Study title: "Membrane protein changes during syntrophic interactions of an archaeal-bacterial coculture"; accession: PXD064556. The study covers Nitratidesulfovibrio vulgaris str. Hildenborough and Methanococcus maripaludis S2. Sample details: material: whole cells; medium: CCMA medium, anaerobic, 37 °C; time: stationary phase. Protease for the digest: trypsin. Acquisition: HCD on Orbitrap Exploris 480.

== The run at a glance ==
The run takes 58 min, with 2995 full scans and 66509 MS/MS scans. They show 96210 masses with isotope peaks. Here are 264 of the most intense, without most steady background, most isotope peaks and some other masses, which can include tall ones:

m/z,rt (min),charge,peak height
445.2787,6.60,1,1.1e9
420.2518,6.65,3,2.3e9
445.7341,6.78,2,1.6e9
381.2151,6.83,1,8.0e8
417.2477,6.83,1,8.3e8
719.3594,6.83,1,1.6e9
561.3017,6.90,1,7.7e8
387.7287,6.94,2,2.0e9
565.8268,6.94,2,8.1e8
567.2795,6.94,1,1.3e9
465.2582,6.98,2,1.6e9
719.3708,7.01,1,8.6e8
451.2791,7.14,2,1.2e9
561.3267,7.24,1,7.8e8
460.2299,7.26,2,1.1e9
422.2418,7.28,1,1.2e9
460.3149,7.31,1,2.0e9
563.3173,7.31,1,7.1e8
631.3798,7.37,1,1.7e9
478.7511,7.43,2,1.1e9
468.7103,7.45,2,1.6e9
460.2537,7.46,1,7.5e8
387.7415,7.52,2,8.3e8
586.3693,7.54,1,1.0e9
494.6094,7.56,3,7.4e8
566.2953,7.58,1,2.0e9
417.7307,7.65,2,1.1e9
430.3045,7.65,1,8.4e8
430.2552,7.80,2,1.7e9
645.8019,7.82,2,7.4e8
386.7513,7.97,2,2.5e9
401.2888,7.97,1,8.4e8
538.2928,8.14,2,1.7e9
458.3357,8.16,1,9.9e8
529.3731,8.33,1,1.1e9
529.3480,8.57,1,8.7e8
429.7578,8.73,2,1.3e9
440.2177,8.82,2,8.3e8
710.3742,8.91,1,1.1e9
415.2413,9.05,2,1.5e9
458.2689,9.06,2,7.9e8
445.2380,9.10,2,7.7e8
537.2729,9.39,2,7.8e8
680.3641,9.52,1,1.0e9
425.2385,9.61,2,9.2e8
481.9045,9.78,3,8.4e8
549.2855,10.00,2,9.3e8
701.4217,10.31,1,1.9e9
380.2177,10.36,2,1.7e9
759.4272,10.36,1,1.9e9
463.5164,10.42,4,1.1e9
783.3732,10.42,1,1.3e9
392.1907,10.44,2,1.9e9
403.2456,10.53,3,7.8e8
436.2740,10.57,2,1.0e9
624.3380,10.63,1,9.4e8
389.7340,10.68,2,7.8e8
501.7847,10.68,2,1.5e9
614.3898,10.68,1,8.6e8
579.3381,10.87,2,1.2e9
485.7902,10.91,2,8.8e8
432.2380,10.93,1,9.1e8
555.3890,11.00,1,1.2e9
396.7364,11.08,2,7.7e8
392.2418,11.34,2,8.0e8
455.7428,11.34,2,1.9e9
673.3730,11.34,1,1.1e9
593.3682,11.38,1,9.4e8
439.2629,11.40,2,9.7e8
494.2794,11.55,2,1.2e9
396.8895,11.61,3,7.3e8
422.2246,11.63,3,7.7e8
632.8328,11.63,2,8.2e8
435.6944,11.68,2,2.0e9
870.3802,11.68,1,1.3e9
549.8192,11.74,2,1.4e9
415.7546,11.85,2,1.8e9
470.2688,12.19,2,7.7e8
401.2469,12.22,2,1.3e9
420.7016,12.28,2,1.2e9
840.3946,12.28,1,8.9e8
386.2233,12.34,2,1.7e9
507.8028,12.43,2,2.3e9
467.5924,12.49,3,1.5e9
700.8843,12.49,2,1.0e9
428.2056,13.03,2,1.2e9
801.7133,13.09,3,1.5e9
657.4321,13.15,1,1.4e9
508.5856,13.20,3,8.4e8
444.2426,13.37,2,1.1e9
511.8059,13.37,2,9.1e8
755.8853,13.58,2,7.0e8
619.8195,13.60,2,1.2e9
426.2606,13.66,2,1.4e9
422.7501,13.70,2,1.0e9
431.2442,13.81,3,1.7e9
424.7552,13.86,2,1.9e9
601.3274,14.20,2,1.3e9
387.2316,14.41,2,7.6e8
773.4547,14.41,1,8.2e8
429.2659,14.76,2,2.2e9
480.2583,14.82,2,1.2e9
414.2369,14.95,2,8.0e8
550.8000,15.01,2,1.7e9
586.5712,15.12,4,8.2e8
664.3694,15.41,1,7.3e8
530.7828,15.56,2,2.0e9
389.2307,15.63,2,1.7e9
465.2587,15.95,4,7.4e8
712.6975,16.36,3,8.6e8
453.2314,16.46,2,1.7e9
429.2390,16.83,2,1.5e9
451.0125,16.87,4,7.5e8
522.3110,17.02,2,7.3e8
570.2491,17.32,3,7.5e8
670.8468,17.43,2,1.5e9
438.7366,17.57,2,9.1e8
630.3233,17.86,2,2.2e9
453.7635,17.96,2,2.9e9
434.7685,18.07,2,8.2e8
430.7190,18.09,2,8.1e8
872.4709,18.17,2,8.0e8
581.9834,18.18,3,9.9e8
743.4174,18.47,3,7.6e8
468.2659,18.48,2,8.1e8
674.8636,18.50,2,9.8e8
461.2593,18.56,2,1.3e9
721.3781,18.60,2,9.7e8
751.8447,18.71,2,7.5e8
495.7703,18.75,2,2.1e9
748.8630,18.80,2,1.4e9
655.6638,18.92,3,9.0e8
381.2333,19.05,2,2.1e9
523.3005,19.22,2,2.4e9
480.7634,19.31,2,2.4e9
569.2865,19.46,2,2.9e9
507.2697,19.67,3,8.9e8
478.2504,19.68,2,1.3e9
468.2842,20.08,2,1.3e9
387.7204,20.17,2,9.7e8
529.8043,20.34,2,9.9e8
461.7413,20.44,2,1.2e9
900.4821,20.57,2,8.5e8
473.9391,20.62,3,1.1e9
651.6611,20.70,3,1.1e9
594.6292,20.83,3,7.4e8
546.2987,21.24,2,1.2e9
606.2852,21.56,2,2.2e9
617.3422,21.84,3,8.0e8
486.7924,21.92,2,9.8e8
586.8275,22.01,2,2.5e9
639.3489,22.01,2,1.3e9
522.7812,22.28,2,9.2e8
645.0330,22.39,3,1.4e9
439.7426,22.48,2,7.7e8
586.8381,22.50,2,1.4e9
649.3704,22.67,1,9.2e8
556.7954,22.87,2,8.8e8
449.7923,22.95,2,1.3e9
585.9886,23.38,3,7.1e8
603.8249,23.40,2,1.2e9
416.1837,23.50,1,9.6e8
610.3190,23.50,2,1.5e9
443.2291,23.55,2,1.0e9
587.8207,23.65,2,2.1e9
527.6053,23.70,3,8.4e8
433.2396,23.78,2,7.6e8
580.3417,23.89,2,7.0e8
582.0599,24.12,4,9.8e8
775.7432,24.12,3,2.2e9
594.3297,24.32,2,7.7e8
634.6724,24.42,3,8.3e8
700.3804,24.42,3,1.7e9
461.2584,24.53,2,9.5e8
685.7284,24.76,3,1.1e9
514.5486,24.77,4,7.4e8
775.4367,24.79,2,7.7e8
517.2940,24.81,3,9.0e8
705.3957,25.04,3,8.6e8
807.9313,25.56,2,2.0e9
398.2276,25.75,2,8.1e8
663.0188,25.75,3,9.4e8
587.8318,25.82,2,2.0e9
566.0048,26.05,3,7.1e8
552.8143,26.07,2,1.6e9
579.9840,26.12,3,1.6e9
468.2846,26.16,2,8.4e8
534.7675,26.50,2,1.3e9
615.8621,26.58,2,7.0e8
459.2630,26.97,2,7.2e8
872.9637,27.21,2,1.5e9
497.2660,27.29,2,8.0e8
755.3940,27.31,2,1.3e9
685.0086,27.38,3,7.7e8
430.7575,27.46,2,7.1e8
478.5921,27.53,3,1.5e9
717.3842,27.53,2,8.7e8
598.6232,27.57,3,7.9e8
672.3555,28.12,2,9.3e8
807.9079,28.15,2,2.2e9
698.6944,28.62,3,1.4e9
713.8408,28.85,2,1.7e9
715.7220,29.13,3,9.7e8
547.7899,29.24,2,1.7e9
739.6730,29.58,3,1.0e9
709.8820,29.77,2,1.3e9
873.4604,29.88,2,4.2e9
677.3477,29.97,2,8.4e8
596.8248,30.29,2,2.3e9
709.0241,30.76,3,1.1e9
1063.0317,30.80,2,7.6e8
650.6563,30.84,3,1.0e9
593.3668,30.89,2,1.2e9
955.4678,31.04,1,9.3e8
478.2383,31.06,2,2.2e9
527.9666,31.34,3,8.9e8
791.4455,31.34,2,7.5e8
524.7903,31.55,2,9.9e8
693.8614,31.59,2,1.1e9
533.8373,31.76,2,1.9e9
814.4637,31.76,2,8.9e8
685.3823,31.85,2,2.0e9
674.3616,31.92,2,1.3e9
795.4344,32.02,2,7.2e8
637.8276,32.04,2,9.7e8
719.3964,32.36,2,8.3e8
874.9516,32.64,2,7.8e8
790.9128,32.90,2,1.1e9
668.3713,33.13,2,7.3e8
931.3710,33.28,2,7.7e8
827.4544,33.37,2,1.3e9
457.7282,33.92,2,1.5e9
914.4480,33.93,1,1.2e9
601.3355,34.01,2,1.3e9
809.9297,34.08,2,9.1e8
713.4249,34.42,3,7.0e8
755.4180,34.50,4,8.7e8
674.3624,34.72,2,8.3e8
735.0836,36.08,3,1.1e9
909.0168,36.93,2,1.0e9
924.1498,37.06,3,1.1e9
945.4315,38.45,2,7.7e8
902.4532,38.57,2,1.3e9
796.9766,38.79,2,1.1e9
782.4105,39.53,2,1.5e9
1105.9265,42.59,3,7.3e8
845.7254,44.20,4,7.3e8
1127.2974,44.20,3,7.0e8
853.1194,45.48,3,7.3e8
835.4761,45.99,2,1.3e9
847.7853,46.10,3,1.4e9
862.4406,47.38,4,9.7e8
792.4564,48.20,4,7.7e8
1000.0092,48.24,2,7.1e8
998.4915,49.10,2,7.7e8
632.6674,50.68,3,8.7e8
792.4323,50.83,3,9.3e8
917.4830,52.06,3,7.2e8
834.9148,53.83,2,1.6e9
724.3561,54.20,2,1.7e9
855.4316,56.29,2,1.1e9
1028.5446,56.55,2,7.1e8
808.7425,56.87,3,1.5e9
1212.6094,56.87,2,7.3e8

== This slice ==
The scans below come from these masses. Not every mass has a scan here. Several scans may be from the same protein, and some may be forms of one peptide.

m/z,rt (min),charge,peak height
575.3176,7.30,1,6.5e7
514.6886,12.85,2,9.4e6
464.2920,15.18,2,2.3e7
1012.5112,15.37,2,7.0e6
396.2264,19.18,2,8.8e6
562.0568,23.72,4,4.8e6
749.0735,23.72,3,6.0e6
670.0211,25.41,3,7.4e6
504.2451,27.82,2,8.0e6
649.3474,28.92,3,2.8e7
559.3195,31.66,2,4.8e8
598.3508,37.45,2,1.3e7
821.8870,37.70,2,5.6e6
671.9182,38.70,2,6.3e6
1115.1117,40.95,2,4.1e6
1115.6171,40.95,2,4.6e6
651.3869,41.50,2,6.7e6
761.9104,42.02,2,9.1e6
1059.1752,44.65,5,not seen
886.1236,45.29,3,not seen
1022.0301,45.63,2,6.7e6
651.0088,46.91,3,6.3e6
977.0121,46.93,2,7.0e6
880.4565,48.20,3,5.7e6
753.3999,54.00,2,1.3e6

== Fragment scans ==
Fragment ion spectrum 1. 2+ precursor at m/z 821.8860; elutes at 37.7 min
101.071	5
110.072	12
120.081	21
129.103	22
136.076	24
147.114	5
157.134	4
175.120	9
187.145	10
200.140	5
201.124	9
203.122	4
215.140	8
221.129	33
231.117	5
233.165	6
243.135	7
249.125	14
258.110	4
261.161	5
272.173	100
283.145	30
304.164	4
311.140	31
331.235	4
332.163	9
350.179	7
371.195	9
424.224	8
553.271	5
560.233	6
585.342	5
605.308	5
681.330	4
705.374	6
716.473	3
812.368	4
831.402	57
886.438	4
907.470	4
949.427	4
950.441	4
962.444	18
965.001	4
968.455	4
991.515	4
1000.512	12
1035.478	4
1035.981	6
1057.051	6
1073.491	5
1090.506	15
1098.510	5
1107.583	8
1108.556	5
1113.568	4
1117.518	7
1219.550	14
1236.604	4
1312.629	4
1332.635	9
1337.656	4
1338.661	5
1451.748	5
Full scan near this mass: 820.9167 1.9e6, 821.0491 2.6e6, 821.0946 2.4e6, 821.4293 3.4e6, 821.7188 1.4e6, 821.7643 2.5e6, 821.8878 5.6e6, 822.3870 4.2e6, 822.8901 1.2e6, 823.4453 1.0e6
Fragment annotation:
  101.071 immonium Q
  120.081 immonium F
  136.076 immonium Y
  175.120 y1
  215.140 int. LE-28
  233.165 int. FL-28
  243.135 int. LE
  258.110 int. EQ
  261.161 int. FL
  272.173 y2
  283.145 a2
  311.140 b2
  371.195 int. LEQ
  424.224 b3
  553.271 b4
  605.308 y5
  681.330 b5
  812.368 b6
  831.402 y7
  962.444 y8
  1090.506 y9
  1219.550 y10
  1332.635 y11
Sequences that fit:
#1 YFLEQMPEAFDPR | near certain, 99%
Protein: GAK system CofD-like protein (Dvul_1907, A0A0H3A9R4, Nitratidesulfovibrio vulgaris)

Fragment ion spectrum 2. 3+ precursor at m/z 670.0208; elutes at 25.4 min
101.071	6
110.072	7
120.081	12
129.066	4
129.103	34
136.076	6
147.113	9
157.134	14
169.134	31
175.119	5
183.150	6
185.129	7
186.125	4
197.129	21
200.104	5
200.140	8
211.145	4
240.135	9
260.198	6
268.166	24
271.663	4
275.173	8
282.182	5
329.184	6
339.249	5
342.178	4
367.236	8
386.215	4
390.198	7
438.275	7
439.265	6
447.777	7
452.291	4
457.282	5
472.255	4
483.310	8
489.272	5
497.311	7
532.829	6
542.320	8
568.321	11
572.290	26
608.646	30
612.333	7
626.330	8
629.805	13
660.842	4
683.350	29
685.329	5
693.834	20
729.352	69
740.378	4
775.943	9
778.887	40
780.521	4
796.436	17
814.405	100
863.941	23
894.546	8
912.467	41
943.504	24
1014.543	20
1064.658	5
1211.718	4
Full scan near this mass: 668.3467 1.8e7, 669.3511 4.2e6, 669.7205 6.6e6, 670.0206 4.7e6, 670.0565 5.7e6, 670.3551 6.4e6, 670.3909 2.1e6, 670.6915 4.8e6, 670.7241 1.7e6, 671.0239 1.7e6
Fragment annotation:
  101.071 immonium Q
  129.066 int. AG
  157.134 a2
  169.134 int. PV-28
  175.119 y1
  183.150 int. LP-28
  185.129 b2
  197.129 int. PV
  200.104 int. AQ
  211.145 int. LP
  268.166 int. PVA
  271.663 y5^2
  282.182 b3
  367.236 int. PVAV
  386.215 y4
  438.275 int. PVAVA
  452.291 b5
  542.320 y5
  572.290 y12^2
  608.646 y19^3
  629.805 y13^2
  693.834 y14^2
  729.352 y15^2
  778.887 y16^2
  814.405 y17^2
  863.941 y18^2
  912.467 y19^2
Sequences that fit:
#1 ALPVAVAQDAGVGMADRPGGR | near certain, 99%
Protein: 3-deoxy-D-manno-octulosonic acid transferase (DVU_0335, Q72F79, Nitratidesulfovibrio vulgaris)

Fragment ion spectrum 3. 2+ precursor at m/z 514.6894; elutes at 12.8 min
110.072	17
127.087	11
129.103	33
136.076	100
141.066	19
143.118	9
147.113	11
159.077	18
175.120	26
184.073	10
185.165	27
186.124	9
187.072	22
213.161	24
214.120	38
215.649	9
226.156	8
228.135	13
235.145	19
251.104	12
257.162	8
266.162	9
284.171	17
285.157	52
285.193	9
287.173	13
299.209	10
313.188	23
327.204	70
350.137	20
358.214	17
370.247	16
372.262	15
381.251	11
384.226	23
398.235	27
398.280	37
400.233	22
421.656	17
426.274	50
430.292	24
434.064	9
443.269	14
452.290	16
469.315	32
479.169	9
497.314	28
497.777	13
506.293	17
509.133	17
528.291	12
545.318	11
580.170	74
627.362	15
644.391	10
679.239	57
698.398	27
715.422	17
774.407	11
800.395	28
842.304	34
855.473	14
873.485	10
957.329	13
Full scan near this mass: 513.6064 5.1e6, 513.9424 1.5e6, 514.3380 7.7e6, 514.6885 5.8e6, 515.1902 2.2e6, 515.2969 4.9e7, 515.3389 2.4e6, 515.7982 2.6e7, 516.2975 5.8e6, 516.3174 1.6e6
Fragment annotation: nothing assigned
Sequences that fit: no confident match

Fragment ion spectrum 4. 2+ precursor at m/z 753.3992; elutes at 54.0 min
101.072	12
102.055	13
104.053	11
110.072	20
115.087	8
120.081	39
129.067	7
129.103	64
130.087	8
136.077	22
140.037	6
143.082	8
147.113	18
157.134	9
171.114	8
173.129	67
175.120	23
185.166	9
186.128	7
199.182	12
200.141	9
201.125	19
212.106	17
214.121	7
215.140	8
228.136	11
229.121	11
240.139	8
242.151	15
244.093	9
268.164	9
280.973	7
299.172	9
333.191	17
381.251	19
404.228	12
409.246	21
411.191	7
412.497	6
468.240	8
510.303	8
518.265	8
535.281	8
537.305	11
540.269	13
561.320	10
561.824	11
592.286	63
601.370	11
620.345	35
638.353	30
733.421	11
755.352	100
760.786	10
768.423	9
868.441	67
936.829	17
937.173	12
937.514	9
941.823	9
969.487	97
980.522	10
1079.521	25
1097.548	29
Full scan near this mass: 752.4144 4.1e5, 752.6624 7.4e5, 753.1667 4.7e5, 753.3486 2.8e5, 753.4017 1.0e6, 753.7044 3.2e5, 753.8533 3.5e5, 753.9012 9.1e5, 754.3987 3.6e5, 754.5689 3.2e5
Fragment annotation:
  101.072 immonium Q
  104.053 immonium M
  136.077 immonium Y
  175.120 y1
  215.140 int. TL
  242.151 int. LQ
  268.164 a3
  333.191 y3
  381.251 a4
  404.228 y4
  409.246 b4
  537.305 b5
  540.269 y10-18^2
  592.286 y6
  620.345 b6-18
  638.353 b6
  733.421 b7-18
  755.352 y7
  868.441 y8
  969.487 y9
  1097.548 y10
Sequences that fit:
#1 (pyro)-QALLQTLYGMASAR | near certain, 99%
Protein: GAK system CofD-like protein (Dvul_1907, A0A0H3A9R4, Nitratidesulfovibrio vulgaris)

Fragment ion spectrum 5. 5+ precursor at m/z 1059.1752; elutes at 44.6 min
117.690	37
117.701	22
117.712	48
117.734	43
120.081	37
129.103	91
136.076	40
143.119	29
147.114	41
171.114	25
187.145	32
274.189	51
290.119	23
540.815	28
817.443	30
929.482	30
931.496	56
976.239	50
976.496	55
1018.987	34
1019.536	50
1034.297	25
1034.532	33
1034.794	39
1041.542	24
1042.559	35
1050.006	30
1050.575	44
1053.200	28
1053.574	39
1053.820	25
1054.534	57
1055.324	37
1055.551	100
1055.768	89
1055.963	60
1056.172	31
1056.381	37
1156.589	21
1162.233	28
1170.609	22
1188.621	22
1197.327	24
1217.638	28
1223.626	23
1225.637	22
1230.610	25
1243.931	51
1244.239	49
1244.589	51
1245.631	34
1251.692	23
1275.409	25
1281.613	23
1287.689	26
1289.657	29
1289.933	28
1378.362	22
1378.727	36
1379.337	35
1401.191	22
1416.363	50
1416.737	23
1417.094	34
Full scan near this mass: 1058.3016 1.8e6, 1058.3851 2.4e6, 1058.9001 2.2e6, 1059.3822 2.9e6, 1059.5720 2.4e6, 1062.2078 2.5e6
Fragment annotation: nothing assigned
Sequences that fit: not identified

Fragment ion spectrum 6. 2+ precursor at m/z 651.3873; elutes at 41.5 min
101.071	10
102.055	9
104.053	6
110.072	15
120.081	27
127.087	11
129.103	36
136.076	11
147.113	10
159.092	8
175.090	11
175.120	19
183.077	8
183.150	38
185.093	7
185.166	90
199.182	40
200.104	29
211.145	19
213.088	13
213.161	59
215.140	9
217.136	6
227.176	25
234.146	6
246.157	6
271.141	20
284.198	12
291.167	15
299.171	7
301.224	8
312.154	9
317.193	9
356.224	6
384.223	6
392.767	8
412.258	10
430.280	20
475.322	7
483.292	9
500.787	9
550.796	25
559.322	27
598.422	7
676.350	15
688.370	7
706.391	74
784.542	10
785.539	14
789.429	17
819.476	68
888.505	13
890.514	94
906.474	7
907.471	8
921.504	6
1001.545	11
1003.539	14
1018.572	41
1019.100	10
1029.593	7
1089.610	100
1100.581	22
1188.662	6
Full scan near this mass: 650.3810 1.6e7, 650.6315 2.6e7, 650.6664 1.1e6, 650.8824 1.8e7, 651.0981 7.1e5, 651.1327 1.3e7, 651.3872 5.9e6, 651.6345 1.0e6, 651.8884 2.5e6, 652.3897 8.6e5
Fragment annotation:
  101.071 immonium Q
  102.055 immonium E
  120.081 immonium F
  175.120 y1
  185.166 a2
  200.104 int. AQ
  213.161 b2
  246.157 y2
  271.141 int. AQA
  284.198 b3
  299.171 int. VAQ
  317.193 y3
  384.223 int. AQAL
  412.258 b4
  430.280 y4
  483.292 b5
  500.787 y9-18^2
  559.322 y5
  706.391 y6
  819.476 y7
  890.514 y8
  1001.545 y9-17
  1018.572 y9
  1089.610 y10
Sequences that fit:
#1 LVAQALFELAAR | near certain, 99%
Protein: GAK system CofD-like protein (Dvul_1907, A0A0H3A9R4, Nitratidesulfovibrio vulgaris)

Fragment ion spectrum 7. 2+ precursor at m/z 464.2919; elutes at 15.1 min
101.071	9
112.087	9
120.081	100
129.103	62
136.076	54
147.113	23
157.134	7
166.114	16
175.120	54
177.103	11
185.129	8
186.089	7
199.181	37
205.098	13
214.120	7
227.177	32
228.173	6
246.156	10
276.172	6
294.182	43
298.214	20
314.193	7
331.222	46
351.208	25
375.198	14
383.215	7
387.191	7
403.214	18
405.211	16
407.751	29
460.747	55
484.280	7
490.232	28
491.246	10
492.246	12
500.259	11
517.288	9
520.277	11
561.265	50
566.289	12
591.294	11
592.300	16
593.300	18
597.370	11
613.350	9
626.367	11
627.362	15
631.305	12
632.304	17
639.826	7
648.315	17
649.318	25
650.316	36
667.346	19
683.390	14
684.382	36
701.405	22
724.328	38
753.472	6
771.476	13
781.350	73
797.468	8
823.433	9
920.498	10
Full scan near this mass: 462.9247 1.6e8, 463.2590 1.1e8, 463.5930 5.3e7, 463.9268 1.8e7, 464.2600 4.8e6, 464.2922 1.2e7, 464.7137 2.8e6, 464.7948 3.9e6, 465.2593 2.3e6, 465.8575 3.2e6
Fragment annotation:
  112.087 immonium R-17
  175.120 y1
  199.181 a2
  227.177 b2
  298.214 b3
  314.193 y2-17
  331.222 y2
  351.208 y6^2
  407.751 y7^2
  500.259 y4-17
  517.288 y4
  597.370 b6
  613.350 y5-17
  684.382 y6-17
  701.405 y6
  753.472 b7
  797.468 y7-17
Sequences that fit:
#1 LLALADRR | near certain, 99%
Protein: GAK system CofD-like protein (Dvul_1907, A0A0H3A9R4, Nitratidesulfovibrio vulgaris)
Further peaks fit a co-eluting peptide: FGYADEAR (2+), giving b2 205.098, y2 246.156, y3 375.198, y4 490.232, y5 561.265, y6 724.328, y7 781.350

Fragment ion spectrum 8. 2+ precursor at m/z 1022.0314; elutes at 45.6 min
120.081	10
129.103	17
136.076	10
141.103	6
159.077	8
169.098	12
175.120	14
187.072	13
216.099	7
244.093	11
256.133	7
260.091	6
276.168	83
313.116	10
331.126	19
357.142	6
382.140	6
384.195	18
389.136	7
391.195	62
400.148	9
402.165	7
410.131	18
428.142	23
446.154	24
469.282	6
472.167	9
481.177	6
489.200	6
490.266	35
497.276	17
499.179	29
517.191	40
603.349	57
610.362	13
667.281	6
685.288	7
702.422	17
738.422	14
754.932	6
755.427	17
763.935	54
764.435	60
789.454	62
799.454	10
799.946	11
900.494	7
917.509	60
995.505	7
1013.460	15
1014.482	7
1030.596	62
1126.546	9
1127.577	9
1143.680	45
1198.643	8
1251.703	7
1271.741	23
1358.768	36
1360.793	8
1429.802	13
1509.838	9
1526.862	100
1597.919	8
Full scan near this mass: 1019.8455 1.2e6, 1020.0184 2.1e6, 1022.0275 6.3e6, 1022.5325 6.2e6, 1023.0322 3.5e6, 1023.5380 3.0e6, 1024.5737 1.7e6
Fragment annotation:
  141.103 int. AP-28
  159.077 a2
  169.098 int. AP
  175.120 y1
  187.072 b2
  216.099 a3
  244.093 b3
  256.133 int. PAS
  260.091 int. GSD
  276.168 y2
  313.116 b4-18
  331.126 b4
  391.195 y3
  428.142 b5-18
  446.154 b5
  489.200 a6
  490.266 y4
  497.276 int. PASQL
  499.179 b6-18
  517.191 b6
  603.349 y5
  610.362 int. PASQLL
  685.288 b8
  702.422 y6
  754.932 y14-18^2
  755.427 y14-17^2
  763.935 y14^2
  764.435 y14^2 iso1
  789.454 y7
  799.454 y15^2
  917.509 y8
  1013.460 b11
  1030.596 y9
  1126.546 b12
  1143.680 y10
  1271.741 y11
  1358.768 y12
  1429.802 y13
  1509.838 y14-17
  1526.862 y14
Sequences that fit:
#1 DAGSDAPASQLLQSVLVDTR | near certain, 99%
Protein: GAK system CofD-like protein (Dvul_1907, A0A0H3A9R4, Nitratidesulfovibrio vulgaris)

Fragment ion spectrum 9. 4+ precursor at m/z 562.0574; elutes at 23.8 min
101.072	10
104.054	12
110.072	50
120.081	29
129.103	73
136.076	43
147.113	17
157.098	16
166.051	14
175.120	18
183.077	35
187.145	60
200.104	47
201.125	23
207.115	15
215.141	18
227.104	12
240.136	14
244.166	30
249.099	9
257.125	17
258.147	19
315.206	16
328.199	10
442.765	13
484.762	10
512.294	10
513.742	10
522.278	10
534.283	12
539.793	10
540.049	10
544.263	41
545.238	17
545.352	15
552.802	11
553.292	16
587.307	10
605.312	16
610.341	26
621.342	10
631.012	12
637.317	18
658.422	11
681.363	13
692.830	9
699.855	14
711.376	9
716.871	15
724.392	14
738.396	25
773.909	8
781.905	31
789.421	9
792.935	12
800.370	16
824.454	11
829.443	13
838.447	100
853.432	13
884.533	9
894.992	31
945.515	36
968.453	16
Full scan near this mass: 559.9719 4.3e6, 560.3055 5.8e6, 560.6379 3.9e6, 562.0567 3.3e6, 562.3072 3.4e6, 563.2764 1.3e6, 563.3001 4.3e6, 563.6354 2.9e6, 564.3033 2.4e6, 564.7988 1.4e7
Fragment annotation:
  101.072 immonium Q
  110.072 immonium H
  129.103 y1-18
  147.113 y1
  157.098 int. GV
  183.077 b2-17
  187.145 int. TI-28
  200.104 b2
  201.125 int. VT
  215.141 int. TI
  240.136 int. GVT-18
  244.166 y2
  257.125 b3
  258.147 int. GVT
  315.206 y3
  610.341 y6
  681.363 y7
  724.392 y14^2
  738.396 y8
  773.909 b15-18^2
  781.905 y15^2
  829.443 y16-18^2
  838.447 y16^2
  853.432 y9
  894.992 y17^2
  945.515 y18^2
  968.453 y10
Sequences that fit:
#1 AQGVTIIDRPLIDDGASAHAPK | near certain, 99%
Protein: GAK system CofD-like protein (Dvul_1907, A0A0H3A9R4, Nitratidesulfovibrio vulgaris)

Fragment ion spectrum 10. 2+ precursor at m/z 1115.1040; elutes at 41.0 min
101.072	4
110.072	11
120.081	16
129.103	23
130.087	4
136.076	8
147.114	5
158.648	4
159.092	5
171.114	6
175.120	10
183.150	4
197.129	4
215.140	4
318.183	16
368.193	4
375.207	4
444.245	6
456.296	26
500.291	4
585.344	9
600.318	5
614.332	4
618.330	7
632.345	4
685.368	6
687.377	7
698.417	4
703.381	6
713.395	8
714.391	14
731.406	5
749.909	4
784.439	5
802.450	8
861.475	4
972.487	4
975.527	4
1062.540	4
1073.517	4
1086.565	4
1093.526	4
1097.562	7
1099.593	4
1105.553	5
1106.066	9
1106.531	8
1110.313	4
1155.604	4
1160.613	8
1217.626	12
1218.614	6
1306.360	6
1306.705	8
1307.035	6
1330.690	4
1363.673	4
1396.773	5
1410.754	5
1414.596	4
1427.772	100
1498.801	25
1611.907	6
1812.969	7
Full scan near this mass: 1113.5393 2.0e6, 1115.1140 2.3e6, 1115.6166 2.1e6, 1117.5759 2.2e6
Fragment annotation:
  101.072 immonium Q
  120.081 immonium F
  136.076 immonium Y
  171.114 b2
  175.120 y1
  318.183 b3
  456.296 y4
  585.344 y5
  600.318 b7-18
  618.330 b7
  698.417 y6
  713.395 b8-18
  714.391 y13^2
  731.406 b8
  749.909 y14^2
  784.439 b9-18
  802.450 b9
  861.475 y7
  975.527 y8
  1086.565 y9-17
  1160.613 y10
  1217.626 y11
  1410.754 y13-17
  1427.772 y13
  1498.801 y14
  1611.907 y15
  1812.969 y18
Sequences that fit:
#1 AVFVGGSLAPLGGQNYLEPLAR | very likely, 90%
Protein: 3-deoxy-D-manno-octulosonic acid transferase (DVU_0335, Q72F79, Nitratidesulfovibrio vulgaris)

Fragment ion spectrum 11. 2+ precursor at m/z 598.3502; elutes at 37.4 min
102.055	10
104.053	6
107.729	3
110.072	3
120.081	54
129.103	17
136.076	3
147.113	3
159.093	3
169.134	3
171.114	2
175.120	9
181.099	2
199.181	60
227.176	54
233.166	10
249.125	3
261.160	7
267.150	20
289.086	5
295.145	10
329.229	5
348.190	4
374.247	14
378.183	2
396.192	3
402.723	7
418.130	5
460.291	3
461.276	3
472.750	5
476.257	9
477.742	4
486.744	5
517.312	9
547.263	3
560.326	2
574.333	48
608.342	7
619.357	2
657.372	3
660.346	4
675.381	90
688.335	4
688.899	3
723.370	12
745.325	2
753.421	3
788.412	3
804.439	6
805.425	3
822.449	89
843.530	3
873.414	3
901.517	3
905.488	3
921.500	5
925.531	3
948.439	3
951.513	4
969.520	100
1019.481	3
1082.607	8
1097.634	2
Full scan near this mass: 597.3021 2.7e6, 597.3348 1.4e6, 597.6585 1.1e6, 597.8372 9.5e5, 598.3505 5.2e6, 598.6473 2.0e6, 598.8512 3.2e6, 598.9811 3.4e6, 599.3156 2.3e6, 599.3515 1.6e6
Fragment annotation:
  120.081 immonium F
  175.120 y1
  199.181 a2
  227.176 b2
  233.166 int. LF-28
  249.125 int. FT
  261.160 int. LF
  267.150 int. FF-28
  295.145 int. FF
  374.247 b3
  378.183 int. FFT-18
  396.192 int. FFT
  402.723 y8-18^2
  460.291 y4
  476.257 y9-18^2
  517.312 y5
  574.333 y6
  657.372 y7-18
  675.381 y7
  804.439 y8-18
  805.425 y8-17
  822.449 y8
  951.513 y9-18
  969.520 y9
  1082.607 y10
Sequences that fit:
#1 LLFFTGGTALR | near certain, 99%
Protein: GAK system CofD-like protein (Dvul_1907, A0A0H3A9R4, Nitratidesulfovibrio vulgaris)

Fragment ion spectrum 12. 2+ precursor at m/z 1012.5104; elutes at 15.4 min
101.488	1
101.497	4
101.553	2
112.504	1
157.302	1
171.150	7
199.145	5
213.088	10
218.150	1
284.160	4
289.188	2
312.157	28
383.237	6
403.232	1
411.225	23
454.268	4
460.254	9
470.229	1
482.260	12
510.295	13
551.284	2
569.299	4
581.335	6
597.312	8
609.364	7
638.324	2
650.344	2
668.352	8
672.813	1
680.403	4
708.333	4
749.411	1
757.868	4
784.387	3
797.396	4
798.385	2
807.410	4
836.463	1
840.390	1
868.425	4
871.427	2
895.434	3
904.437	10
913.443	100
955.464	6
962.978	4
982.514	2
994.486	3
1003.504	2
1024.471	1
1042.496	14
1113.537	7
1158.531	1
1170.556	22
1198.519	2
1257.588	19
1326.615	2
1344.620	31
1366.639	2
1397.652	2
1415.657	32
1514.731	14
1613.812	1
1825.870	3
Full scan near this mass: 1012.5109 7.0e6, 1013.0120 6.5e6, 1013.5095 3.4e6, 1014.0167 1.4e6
Fragment annotation:
  171.150 a2
  199.145 b2
  213.088 int. PD
  218.150 y2
  289.188 y3
  312.157 int. VPD
  403.232 y4
  411.225 b4
  460.254 y5
  482.260 int. PDVVA
  510.295 b5
  569.299 int. PDVVAS
  597.312 y6
  609.364 b6
  668.352 y7
  672.813 y15^2
  680.403 b7
  708.333 y16^2
  757.868 y17^2
  797.396 y8
  807.410 y18^2
  836.463 b9-18
  868.425 y9
  895.434 b20-17^2
  904.437 y20-18^2
  913.443 y20^2
  955.464 y10
  962.978 y21^2
  1003.504 precursor-18^2
  1042.496 y11
  1113.537 y12
  1170.556 y13
  1257.588 y14
  1326.615 y15-18
  1344.620 y15
  1397.652 y16-18
  1415.657 y16
  1514.731 y17
  1613.812 y18
  1825.870 y20
Sequences that fit:
#1 VVPDVVASSGASSAEAHGNAAK | near certain, 99%
Protein: 3-deoxy-D-manno-octulosonic acid transferase (DVU_0335, Q72F79, Nitratidesulfovibrio vulgaris)

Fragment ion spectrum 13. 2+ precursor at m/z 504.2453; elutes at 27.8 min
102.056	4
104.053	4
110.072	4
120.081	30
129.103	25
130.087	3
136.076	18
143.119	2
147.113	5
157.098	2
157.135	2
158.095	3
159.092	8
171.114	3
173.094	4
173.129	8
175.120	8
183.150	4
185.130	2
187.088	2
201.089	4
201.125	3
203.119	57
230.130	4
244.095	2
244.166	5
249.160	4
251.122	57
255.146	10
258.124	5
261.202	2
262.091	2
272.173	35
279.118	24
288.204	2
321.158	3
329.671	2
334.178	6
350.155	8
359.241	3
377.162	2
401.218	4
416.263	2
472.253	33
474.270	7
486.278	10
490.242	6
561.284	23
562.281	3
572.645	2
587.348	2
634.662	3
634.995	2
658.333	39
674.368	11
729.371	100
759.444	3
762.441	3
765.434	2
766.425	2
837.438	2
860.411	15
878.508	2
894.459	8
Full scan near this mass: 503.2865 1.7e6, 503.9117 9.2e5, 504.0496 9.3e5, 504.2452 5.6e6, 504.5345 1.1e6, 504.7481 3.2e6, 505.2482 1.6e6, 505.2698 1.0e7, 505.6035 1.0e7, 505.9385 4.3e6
Fragment annotation:
  102.056 immonium E
  104.053 immonium M
  120.081 immonium F
  158.095 y1-17
  159.092 immonium W
  173.094 int. AE-28
  175.120 y1
  201.089 int. AE
  230.130 int. AW-28
  251.122 a2
  255.146 y2-17
  258.124 int. AW
  272.173 y2
  279.118 b2
  321.158 y5-17^2
  329.671 y5^2
  350.155 b3
  401.218 y3
  472.253 y4
  658.333 y5
  729.371 y6
  860.411 y7
Sequences that fit:
#1 FMAWAEPR | near certain, 99%
Protein: 3-deoxy-D-manno-octulosonic acid transferase (DVU_0335, Q72F79, Nitratidesulfovibrio vulgaris)

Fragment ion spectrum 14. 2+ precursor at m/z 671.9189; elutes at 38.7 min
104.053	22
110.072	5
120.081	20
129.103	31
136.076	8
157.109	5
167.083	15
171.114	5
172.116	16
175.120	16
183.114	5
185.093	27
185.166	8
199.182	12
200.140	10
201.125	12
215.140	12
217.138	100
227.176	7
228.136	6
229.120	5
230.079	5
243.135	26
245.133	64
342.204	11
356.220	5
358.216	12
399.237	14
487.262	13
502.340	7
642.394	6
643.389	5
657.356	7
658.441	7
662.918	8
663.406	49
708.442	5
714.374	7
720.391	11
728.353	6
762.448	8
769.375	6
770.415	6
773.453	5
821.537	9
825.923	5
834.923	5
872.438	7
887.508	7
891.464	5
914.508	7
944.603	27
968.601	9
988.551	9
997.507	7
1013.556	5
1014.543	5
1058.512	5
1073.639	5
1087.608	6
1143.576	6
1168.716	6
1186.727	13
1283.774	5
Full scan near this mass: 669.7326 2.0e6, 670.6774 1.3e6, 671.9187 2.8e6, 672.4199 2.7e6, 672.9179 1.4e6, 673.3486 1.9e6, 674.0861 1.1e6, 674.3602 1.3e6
Fragment annotation:
  120.081 immonium F
  157.109 y1-18
  175.120 y1
  358.216 y3-17
  399.237 b3
  662.918 precursor-18^2
  663.406 precursor-17^2
  708.442 b6
  821.537 b7
  944.603 y8
  968.601 b8
  1073.639 y9
  1168.716 b10
  1186.727 y10
Sequences that fit:
#1 RLEPVLLFLSR | near certain, 99%
Protein: GAK system CofD-like protein (Dvul_1907, A0A0H3A9R4, Nitratidesulfovibrio vulgaris)

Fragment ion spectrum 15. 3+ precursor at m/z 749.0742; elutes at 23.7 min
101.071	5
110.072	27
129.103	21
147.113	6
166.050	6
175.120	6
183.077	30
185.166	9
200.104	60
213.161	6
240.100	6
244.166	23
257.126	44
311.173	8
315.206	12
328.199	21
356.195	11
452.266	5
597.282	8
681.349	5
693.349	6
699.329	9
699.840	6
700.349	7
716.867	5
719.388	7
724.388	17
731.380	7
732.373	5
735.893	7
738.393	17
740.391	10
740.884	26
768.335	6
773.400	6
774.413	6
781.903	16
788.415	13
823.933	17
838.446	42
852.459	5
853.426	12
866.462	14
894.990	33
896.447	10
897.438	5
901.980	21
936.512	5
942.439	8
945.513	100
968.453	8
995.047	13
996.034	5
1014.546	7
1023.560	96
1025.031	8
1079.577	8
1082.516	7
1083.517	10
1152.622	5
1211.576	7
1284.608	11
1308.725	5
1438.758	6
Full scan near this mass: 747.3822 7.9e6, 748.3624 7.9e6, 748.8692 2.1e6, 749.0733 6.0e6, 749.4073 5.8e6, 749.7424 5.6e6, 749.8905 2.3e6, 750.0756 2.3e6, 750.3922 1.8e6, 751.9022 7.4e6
Same neutral mass as scan 9, at another charge and at about the same time. The peaks in common include scan 9's y8, y9, y10, y14^2, y15^2, y16^2, y17^2 and y18^2.
Fragment annotation:
  101.071 immonium Q
  110.072 immonium H
  129.103 y1-18
  147.113 y1
  183.077 b2-17
  200.104 b2
  240.100 b3-17
  244.166 y2
  257.126 b3
  315.206 y3
  328.199 a4
  356.195 b4
  452.266 y4
  724.388 y14^2
  738.393 y8
  774.413 b15-17^2
  781.903 y15^2
  838.446 y16^2
  853.426 y9
  894.990 y17^2
  936.512 y18-18^2
  945.513 y18^2
  968.453 y10
  995.047 y19^2
  1014.546 y20-18^2
  1023.560 y20^2
Sequences that fit:
#1 AQGVTIIDRPLIDDGASAHAPK | near certain, 99%
Protein: GAK system CofD-like protein (Dvul_1907, A0A0H3A9R4, Nitratidesulfovibrio vulgaris)

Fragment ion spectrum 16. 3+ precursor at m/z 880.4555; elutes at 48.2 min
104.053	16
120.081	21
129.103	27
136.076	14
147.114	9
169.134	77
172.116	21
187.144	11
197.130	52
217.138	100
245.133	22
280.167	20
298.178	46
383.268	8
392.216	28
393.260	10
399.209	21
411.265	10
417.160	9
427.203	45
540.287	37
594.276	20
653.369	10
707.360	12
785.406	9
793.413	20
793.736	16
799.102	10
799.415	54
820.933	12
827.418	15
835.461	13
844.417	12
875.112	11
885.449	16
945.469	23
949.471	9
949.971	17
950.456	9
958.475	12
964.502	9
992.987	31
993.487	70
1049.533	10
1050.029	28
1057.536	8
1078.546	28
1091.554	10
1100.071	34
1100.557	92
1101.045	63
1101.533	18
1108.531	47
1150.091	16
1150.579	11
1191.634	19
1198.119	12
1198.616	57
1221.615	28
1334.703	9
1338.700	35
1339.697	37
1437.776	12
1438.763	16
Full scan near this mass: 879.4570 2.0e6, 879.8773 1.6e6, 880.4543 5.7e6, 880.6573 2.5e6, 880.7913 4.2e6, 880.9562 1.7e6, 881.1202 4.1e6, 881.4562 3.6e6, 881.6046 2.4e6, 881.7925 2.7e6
Fragment annotation:
  104.053 immonium M
  120.081 immonium F
  129.103 y1-18
  147.114 y1
  217.138 a2
  245.133 b2
  280.167 int. PVT-18
  298.178 int. PVT
  392.216 y4
  411.265 int. IPVT
  594.276 y6
  707.360 y7
  835.461 y8
  949.471 y17^2
  949.971 y17^2 iso1
  958.475 b17-17^2
  964.502 y9
  992.987 y18^2
  993.487 y18^2 iso1
  1049.533 y19^2
  1078.546 y10
  1091.554 y20-17^2
  1100.071 y20^2
  1191.634 y11
  1198.119 y22^2
  1338.700 y12
  1339.697 y12 iso1
  1437.776 y13
Sequences that fit:
#1 MIPVTISEEAMVFINEKISDTGSK | near certain, 99%
Protein: Uncharacterized protein (HNP85_001693, A0A7J9S3K2, Methanococcus maripaludis)

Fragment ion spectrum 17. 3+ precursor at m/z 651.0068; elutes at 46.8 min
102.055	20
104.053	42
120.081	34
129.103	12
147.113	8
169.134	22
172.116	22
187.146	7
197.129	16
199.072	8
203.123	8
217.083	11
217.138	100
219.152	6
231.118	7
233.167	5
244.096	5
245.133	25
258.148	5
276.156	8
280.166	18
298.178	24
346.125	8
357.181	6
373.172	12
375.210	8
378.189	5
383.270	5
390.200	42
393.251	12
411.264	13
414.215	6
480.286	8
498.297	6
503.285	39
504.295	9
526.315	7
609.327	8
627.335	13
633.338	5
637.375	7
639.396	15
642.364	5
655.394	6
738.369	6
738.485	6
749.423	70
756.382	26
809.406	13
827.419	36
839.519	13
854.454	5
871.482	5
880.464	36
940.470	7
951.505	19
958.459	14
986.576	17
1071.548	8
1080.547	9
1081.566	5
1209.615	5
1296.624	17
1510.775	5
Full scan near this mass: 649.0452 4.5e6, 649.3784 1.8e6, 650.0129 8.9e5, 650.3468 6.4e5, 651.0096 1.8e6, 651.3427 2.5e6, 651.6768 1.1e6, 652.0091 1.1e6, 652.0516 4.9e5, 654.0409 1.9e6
Against scan 16, the neutral mass is about 688.35 Da lighter. Shared peaks include that scan's b2 and y1. Shifted by that mass: that scan's y9 to 276.156 (y2 here), y10 to 390.200 (y3 here), y11 to 503.285 (y4 here), y13 to 749.423 (y6 here).
Fragment annotation:
  102.055 immonium E
  104.053 immonium M
  120.081 immonium F
  129.103 y1-18
  147.113 y1
  169.134 int. PV-28
  197.129 int. PV
  199.072 int. SE-18
  203.123 int. MV-28
  217.083 int. SE
  217.138 a2
  231.118 int. MV
  244.096 int. NE
  245.133 b2
  258.148 y2-18
  276.156 y2
  280.166 int. PVT-18
  298.178 int. PVT
  346.125 int. SEE
  357.181 int. INE
  373.172 y3-17
  375.210 y6^2
  378.189 int. MVF
  390.200 y3
  411.264 int. IPVT
  498.297 int. PVTIS
  503.285 y4
  627.335 int. PVTISE
  637.375 b6-18
  655.394 b6
  749.423 y6
  880.464 y7
  951.505 y8
  1071.548 b10
  1080.547 y9
  1296.624 y11
  1510.775 y13
Sequences that fit:
#1 MIPVTISEEAMVFINEK | near certain, 99%
Protein: Uncharacterized protein (HNP85_001693, A0A7J9S3K2, Methanococcus maripaludis)

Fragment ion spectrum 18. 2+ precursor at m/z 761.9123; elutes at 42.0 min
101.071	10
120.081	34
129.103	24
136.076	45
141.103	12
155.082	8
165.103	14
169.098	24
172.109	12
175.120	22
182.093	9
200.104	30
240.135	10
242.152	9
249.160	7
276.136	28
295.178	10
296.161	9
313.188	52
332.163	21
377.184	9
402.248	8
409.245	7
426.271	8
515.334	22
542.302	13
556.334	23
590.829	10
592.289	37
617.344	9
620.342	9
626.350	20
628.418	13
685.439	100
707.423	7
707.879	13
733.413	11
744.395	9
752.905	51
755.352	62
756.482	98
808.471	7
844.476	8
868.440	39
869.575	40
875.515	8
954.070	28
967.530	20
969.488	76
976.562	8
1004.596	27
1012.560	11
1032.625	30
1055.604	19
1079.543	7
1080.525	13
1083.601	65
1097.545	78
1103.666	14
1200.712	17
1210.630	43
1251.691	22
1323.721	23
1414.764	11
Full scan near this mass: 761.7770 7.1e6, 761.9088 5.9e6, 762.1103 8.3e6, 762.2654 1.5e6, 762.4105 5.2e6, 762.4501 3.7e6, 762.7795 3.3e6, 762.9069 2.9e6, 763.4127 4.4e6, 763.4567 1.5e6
Relative to scan 4, this peptide measures about 17.03 Da heavier. The peaks in common include that scan's y1, y6, y7, y8, y9 and y10. Moved by the same mass: that scan's b4 to 426.271.
Fragment annotation:
  101.071 a1
  136.076 immonium Y
  172.109 a2
  175.120 y1
  182.093 b2-18
  200.104 b2
  242.152 int. LQ
  295.178 b3-18
  296.161 b3-17
  313.188 b3
  409.245 b4-17
  426.271 b4
  592.289 y6
  752.905 precursor-18^2
  755.352 y7
  868.440 y8
  969.488 y9
  1079.543 y10-18
  1080.525 y10-17
  1097.545 y10
  1210.630 y11
  1323.721 y12
Sequences that fit:
#1 QALLQTLYGMASAR | near certain, 99%
Protein: GAK system CofD-like protein (Dvul_1907, A0A0H3A9R4, Nitratidesulfovibrio vulgaris)
Further peaks fit a co-eluting peptide: FQTPTRLPAAPAYLAGIINLR (3+), giving b2 276.136, b3 377.184, y3 402.248, y4 515.334, y5 628.418, y6 685.439, b7 844.476, b9 1012.560, y9 1032.625, b10 1083.601, y10 1103.666, y11 1200.712, b12 1251.691

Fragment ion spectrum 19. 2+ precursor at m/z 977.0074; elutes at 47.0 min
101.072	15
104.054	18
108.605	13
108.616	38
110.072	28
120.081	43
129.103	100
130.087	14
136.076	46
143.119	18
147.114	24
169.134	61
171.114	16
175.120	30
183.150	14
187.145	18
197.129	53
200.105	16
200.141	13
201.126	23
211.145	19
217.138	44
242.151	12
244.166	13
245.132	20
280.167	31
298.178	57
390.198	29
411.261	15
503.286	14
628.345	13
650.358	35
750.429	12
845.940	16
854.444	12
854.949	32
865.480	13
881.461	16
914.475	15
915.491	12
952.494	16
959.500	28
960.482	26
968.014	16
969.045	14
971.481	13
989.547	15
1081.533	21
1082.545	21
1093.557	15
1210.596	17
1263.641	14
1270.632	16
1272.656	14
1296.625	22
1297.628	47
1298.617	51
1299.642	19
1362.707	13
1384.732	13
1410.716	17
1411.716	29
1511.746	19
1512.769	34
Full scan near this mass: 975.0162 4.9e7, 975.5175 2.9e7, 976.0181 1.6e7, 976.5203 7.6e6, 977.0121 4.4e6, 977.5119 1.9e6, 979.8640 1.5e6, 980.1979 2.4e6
Fragment annotation:
  104.054 immonium M
  120.081 immonium F
  129.103 y1-18
  130.087 y1-17
  147.114 y1
  217.138 a2
  245.132 b2
  390.198 y3
  503.286 y4
  650.358 y5
  1296.625 y11
  1297.628 y11 iso1
Sequences that fit:
#1 MIPVTISEEAMVFINEK as its M+2 isotope | likely, 75%
#2 anything else | long shot, 25%
Protein: Uncharacterized protein (HNP85_001693, A0A7J9S3K2, Methanococcus maripaludis), if the peptide is right

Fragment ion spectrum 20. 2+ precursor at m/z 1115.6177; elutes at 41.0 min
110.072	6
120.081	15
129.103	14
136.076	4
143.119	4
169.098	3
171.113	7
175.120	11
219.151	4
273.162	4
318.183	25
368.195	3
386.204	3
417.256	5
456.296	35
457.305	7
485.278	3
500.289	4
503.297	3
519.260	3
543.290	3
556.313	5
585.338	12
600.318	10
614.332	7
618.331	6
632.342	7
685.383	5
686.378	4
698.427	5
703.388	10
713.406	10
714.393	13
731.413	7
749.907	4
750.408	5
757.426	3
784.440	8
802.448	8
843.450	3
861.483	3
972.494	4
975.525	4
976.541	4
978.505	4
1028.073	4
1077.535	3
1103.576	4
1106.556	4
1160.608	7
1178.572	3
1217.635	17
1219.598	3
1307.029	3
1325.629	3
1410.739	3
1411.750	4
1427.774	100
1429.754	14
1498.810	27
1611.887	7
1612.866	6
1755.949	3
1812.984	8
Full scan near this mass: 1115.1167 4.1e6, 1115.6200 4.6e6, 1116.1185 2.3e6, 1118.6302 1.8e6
Fragment annotation:
  120.081 immonium F
  136.076 immonium Y
  143.119 a2
  169.098 int. AP
  171.113 b2
  175.120 y1
  318.183 b3
  417.256 b4
  456.296 y4
  519.260 int. QNYL
  585.338 y5
  600.318 b7-18
  618.331 b7
  698.427 y6
  713.406 b8-18
  714.393 y13^2
  731.413 b8
  749.907 y14^2
  750.408 y14^2 iso1
  784.440 b9-18
  802.448 b9
  861.483 y7
  975.525 y8
  1103.576 y9
  1160.608 y10
  1217.635 y11
  1410.739 y13-17
  1411.750 y13-17 iso1
  1427.774 y13
  1498.810 y14
  1611.887 y15
  1755.949 y17
  1812.984 y18
Sequences that fit:
#1 AVFVGGSLAPLGGQNYLEPLAR as its M+1 isotope | near certain, 99%
Protein: 3-deoxy-D-manno-octulosonic acid transferase (DVU_0335, Q72F79, Nitratidesulfovibrio vulgaris)

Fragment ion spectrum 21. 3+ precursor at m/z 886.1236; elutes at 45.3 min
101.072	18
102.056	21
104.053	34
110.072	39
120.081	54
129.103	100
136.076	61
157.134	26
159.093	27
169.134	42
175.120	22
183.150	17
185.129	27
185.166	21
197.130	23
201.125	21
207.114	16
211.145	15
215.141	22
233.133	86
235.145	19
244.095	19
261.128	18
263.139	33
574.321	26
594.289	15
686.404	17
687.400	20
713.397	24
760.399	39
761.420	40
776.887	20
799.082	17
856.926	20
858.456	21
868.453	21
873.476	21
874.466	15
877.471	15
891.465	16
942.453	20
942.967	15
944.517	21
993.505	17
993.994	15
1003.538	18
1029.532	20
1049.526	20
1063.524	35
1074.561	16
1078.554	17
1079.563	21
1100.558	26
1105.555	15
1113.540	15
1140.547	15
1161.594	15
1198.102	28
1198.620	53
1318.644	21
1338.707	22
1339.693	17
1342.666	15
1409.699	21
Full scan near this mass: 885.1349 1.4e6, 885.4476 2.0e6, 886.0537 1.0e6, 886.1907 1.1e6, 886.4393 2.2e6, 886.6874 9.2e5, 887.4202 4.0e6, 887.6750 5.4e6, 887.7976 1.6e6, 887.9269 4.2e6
Fragment annotation:
  102.056 immonium E
  104.053 immonium M
  120.081 immonium F
  129.103 y1-18
  197.130 b2-64
  233.133 a2
  261.128 b2
  799.082 y22^3
  1049.526 y19^2
  1078.554 y10
  1079.563 y10 iso1
  1198.102 y22^2
  1338.707 y12
Sequences that fit:
#1 M(ox)IPVTISEEAMVFINEKISDTGSK as its M+1 isotope | long shot, 35%
#2 anything else | likely, 65%
Protein: Uncharacterized protein (HNP85_001693, A0A7J9S3K2, Methanococcus maripaludis), if the peptide is right

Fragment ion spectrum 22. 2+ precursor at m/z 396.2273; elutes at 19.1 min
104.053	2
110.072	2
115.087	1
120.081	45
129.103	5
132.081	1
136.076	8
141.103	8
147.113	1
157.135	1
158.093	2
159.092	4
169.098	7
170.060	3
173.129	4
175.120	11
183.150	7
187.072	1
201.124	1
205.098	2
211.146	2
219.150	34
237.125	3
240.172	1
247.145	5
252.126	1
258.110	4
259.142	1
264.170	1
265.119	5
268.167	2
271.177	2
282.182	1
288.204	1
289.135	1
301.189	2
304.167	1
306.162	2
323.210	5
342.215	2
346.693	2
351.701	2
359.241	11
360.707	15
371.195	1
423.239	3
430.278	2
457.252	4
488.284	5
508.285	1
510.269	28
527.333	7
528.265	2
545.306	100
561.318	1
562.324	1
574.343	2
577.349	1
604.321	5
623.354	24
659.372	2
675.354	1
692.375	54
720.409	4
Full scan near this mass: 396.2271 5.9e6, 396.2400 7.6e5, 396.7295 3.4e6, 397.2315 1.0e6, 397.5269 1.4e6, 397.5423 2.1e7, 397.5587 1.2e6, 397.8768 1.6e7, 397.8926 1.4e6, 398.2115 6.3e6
Fragment annotation:
  120.081 immonium F
  158.093 y1-17
  175.120 y1
  187.072 int. GE
  205.098 int. FG
  219.150 a2
  247.145 b2
  258.110 int. GEA
  271.177 y2-17
  288.204 y2
  304.167 b3
  342.215 y3-17
  346.693 y6^2
  359.241 y3
  371.195 int. GEAL
  488.284 y4
  545.306 y5
  675.354 y6-17
  692.375 y6
Sequences that fit:
#1 VFGEALR | very likely, 95%
Protein: GAK system CofD-like protein (Dvul_1907, A0A0H3A9R4, Nitratidesulfovibrio vulgaris)

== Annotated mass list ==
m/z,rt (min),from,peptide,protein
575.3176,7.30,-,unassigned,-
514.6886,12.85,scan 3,unassigned,-
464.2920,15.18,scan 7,LLALADRR,GAK system CofD-like protein (A0A0H3A9R4)
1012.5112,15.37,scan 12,VVPDVVASSGASSAEAHGNAAK,3-deoxy-D-manno-octulosonic acid transferase (Q72F79)
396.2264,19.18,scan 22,VFGEALR,GAK system CofD-like protein (A0A0H3A9R4)
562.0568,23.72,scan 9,AQGVTIIDRPLIDDGASAHAPK,GAK system CofD-like protein (A0A0H3A9R4)
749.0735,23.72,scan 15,AQGVTIIDRPLIDDGASAHAPK,GAK system CofD-like protein (A0A0H3A9R4)
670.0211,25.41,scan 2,ALPVAVAQDAGVGMADRPGGR,3-deoxy-D-manno-octulosonic acid transferase (Q72F79)
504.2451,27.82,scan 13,FMAWAEPR,3-deoxy-D-manno-octulosonic acid transferase (Q72F79)
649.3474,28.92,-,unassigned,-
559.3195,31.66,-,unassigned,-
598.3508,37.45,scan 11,LLFFTGGTALR,GAK system CofD-like protein (A0A0H3A9R4)
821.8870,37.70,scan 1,YFLEQMPEAFDPR,GAK system CofD-like protein (A0A0H3A9R4)
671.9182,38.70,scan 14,RLEPVLLFLSR,GAK system CofD-like protein (A0A0H3A9R4)
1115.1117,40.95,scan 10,AVFVGGSLAPLGGQNYLEPLAR,3-deoxy-D-manno-octulosonic acid transferase (Q72F79)
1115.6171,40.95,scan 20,AVFVGGSLAPLGGQNYLEPLAR as its M+1 isotope,3-deoxy-D-manno-octulosonic acid transferase (Q72F79)
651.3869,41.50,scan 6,LVAQALFELAAR,GAK system CofD-like protein (A0A0H3A9R4)
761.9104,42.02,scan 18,QALLQTLYGMASAR,GAK system CofD-like protein (A0A0H3A9R4)
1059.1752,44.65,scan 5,unassigned,-
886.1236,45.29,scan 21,M(ox)IPVTISEEAMVFINEKISDTGSK as its M+1 isotope (only a guess),"Uncharacterized protein (A0A7J9S3K2), if the peptide is right"
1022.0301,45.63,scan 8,DAGSDAPASQLLQSVLVDTR,GAK system CofD-like protein (A0A0H3A9R4)
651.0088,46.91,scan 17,MIPVTISEEAMVFINEK,Uncharacterized protein (A0A7J9S3K2)
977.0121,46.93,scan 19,MIPVTISEEAMVFINEK as its M+2 isotope (uncertain),"Uncharacterized protein (A0A7J9S3K2), if the peptide is right"
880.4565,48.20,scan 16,MIPVTISEEAMVFINEKISDTGSK,Uncharacterized protein (A0A7J9S3K2)
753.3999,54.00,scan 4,(pyro)-QALLQTLYGMASAR,GAK system CofD-like protein (A0A0H3A9R4)

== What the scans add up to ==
- Scans 1, 4, 6, 7, 8, 9, 11, 14, 15, 18 and 22: 9 peptides of GAK system CofD-like protein (Dvul_1907, A0A0H3A9R4, Nitratidesulfovibrio vulgaris). These scans cover residues 23-33, 78-85, 106-119, 129-135, 140-152, 171-181, 327-346 and 361-394 of its 400 residues.
- Scans 2, 10, 12, 13 and 20: 4 peptides of 3-deoxy-D-manno-octulosonic acid transferase (DVU_0335, Q72F79, Nitratidesulfovibrio vulgaris). These scans cover residues 69-89, 268-289, 422-443 and 499-506 of its 530 residues.
- Scans 16 and 17: 2 peptides of Uncharacterized protein (HNP85_001693, A0A7J9S3K2, Methanococcus maripaludis). These scans cover residues 1-24 of its 34 residues. Scans 19 and 21 may belong here too.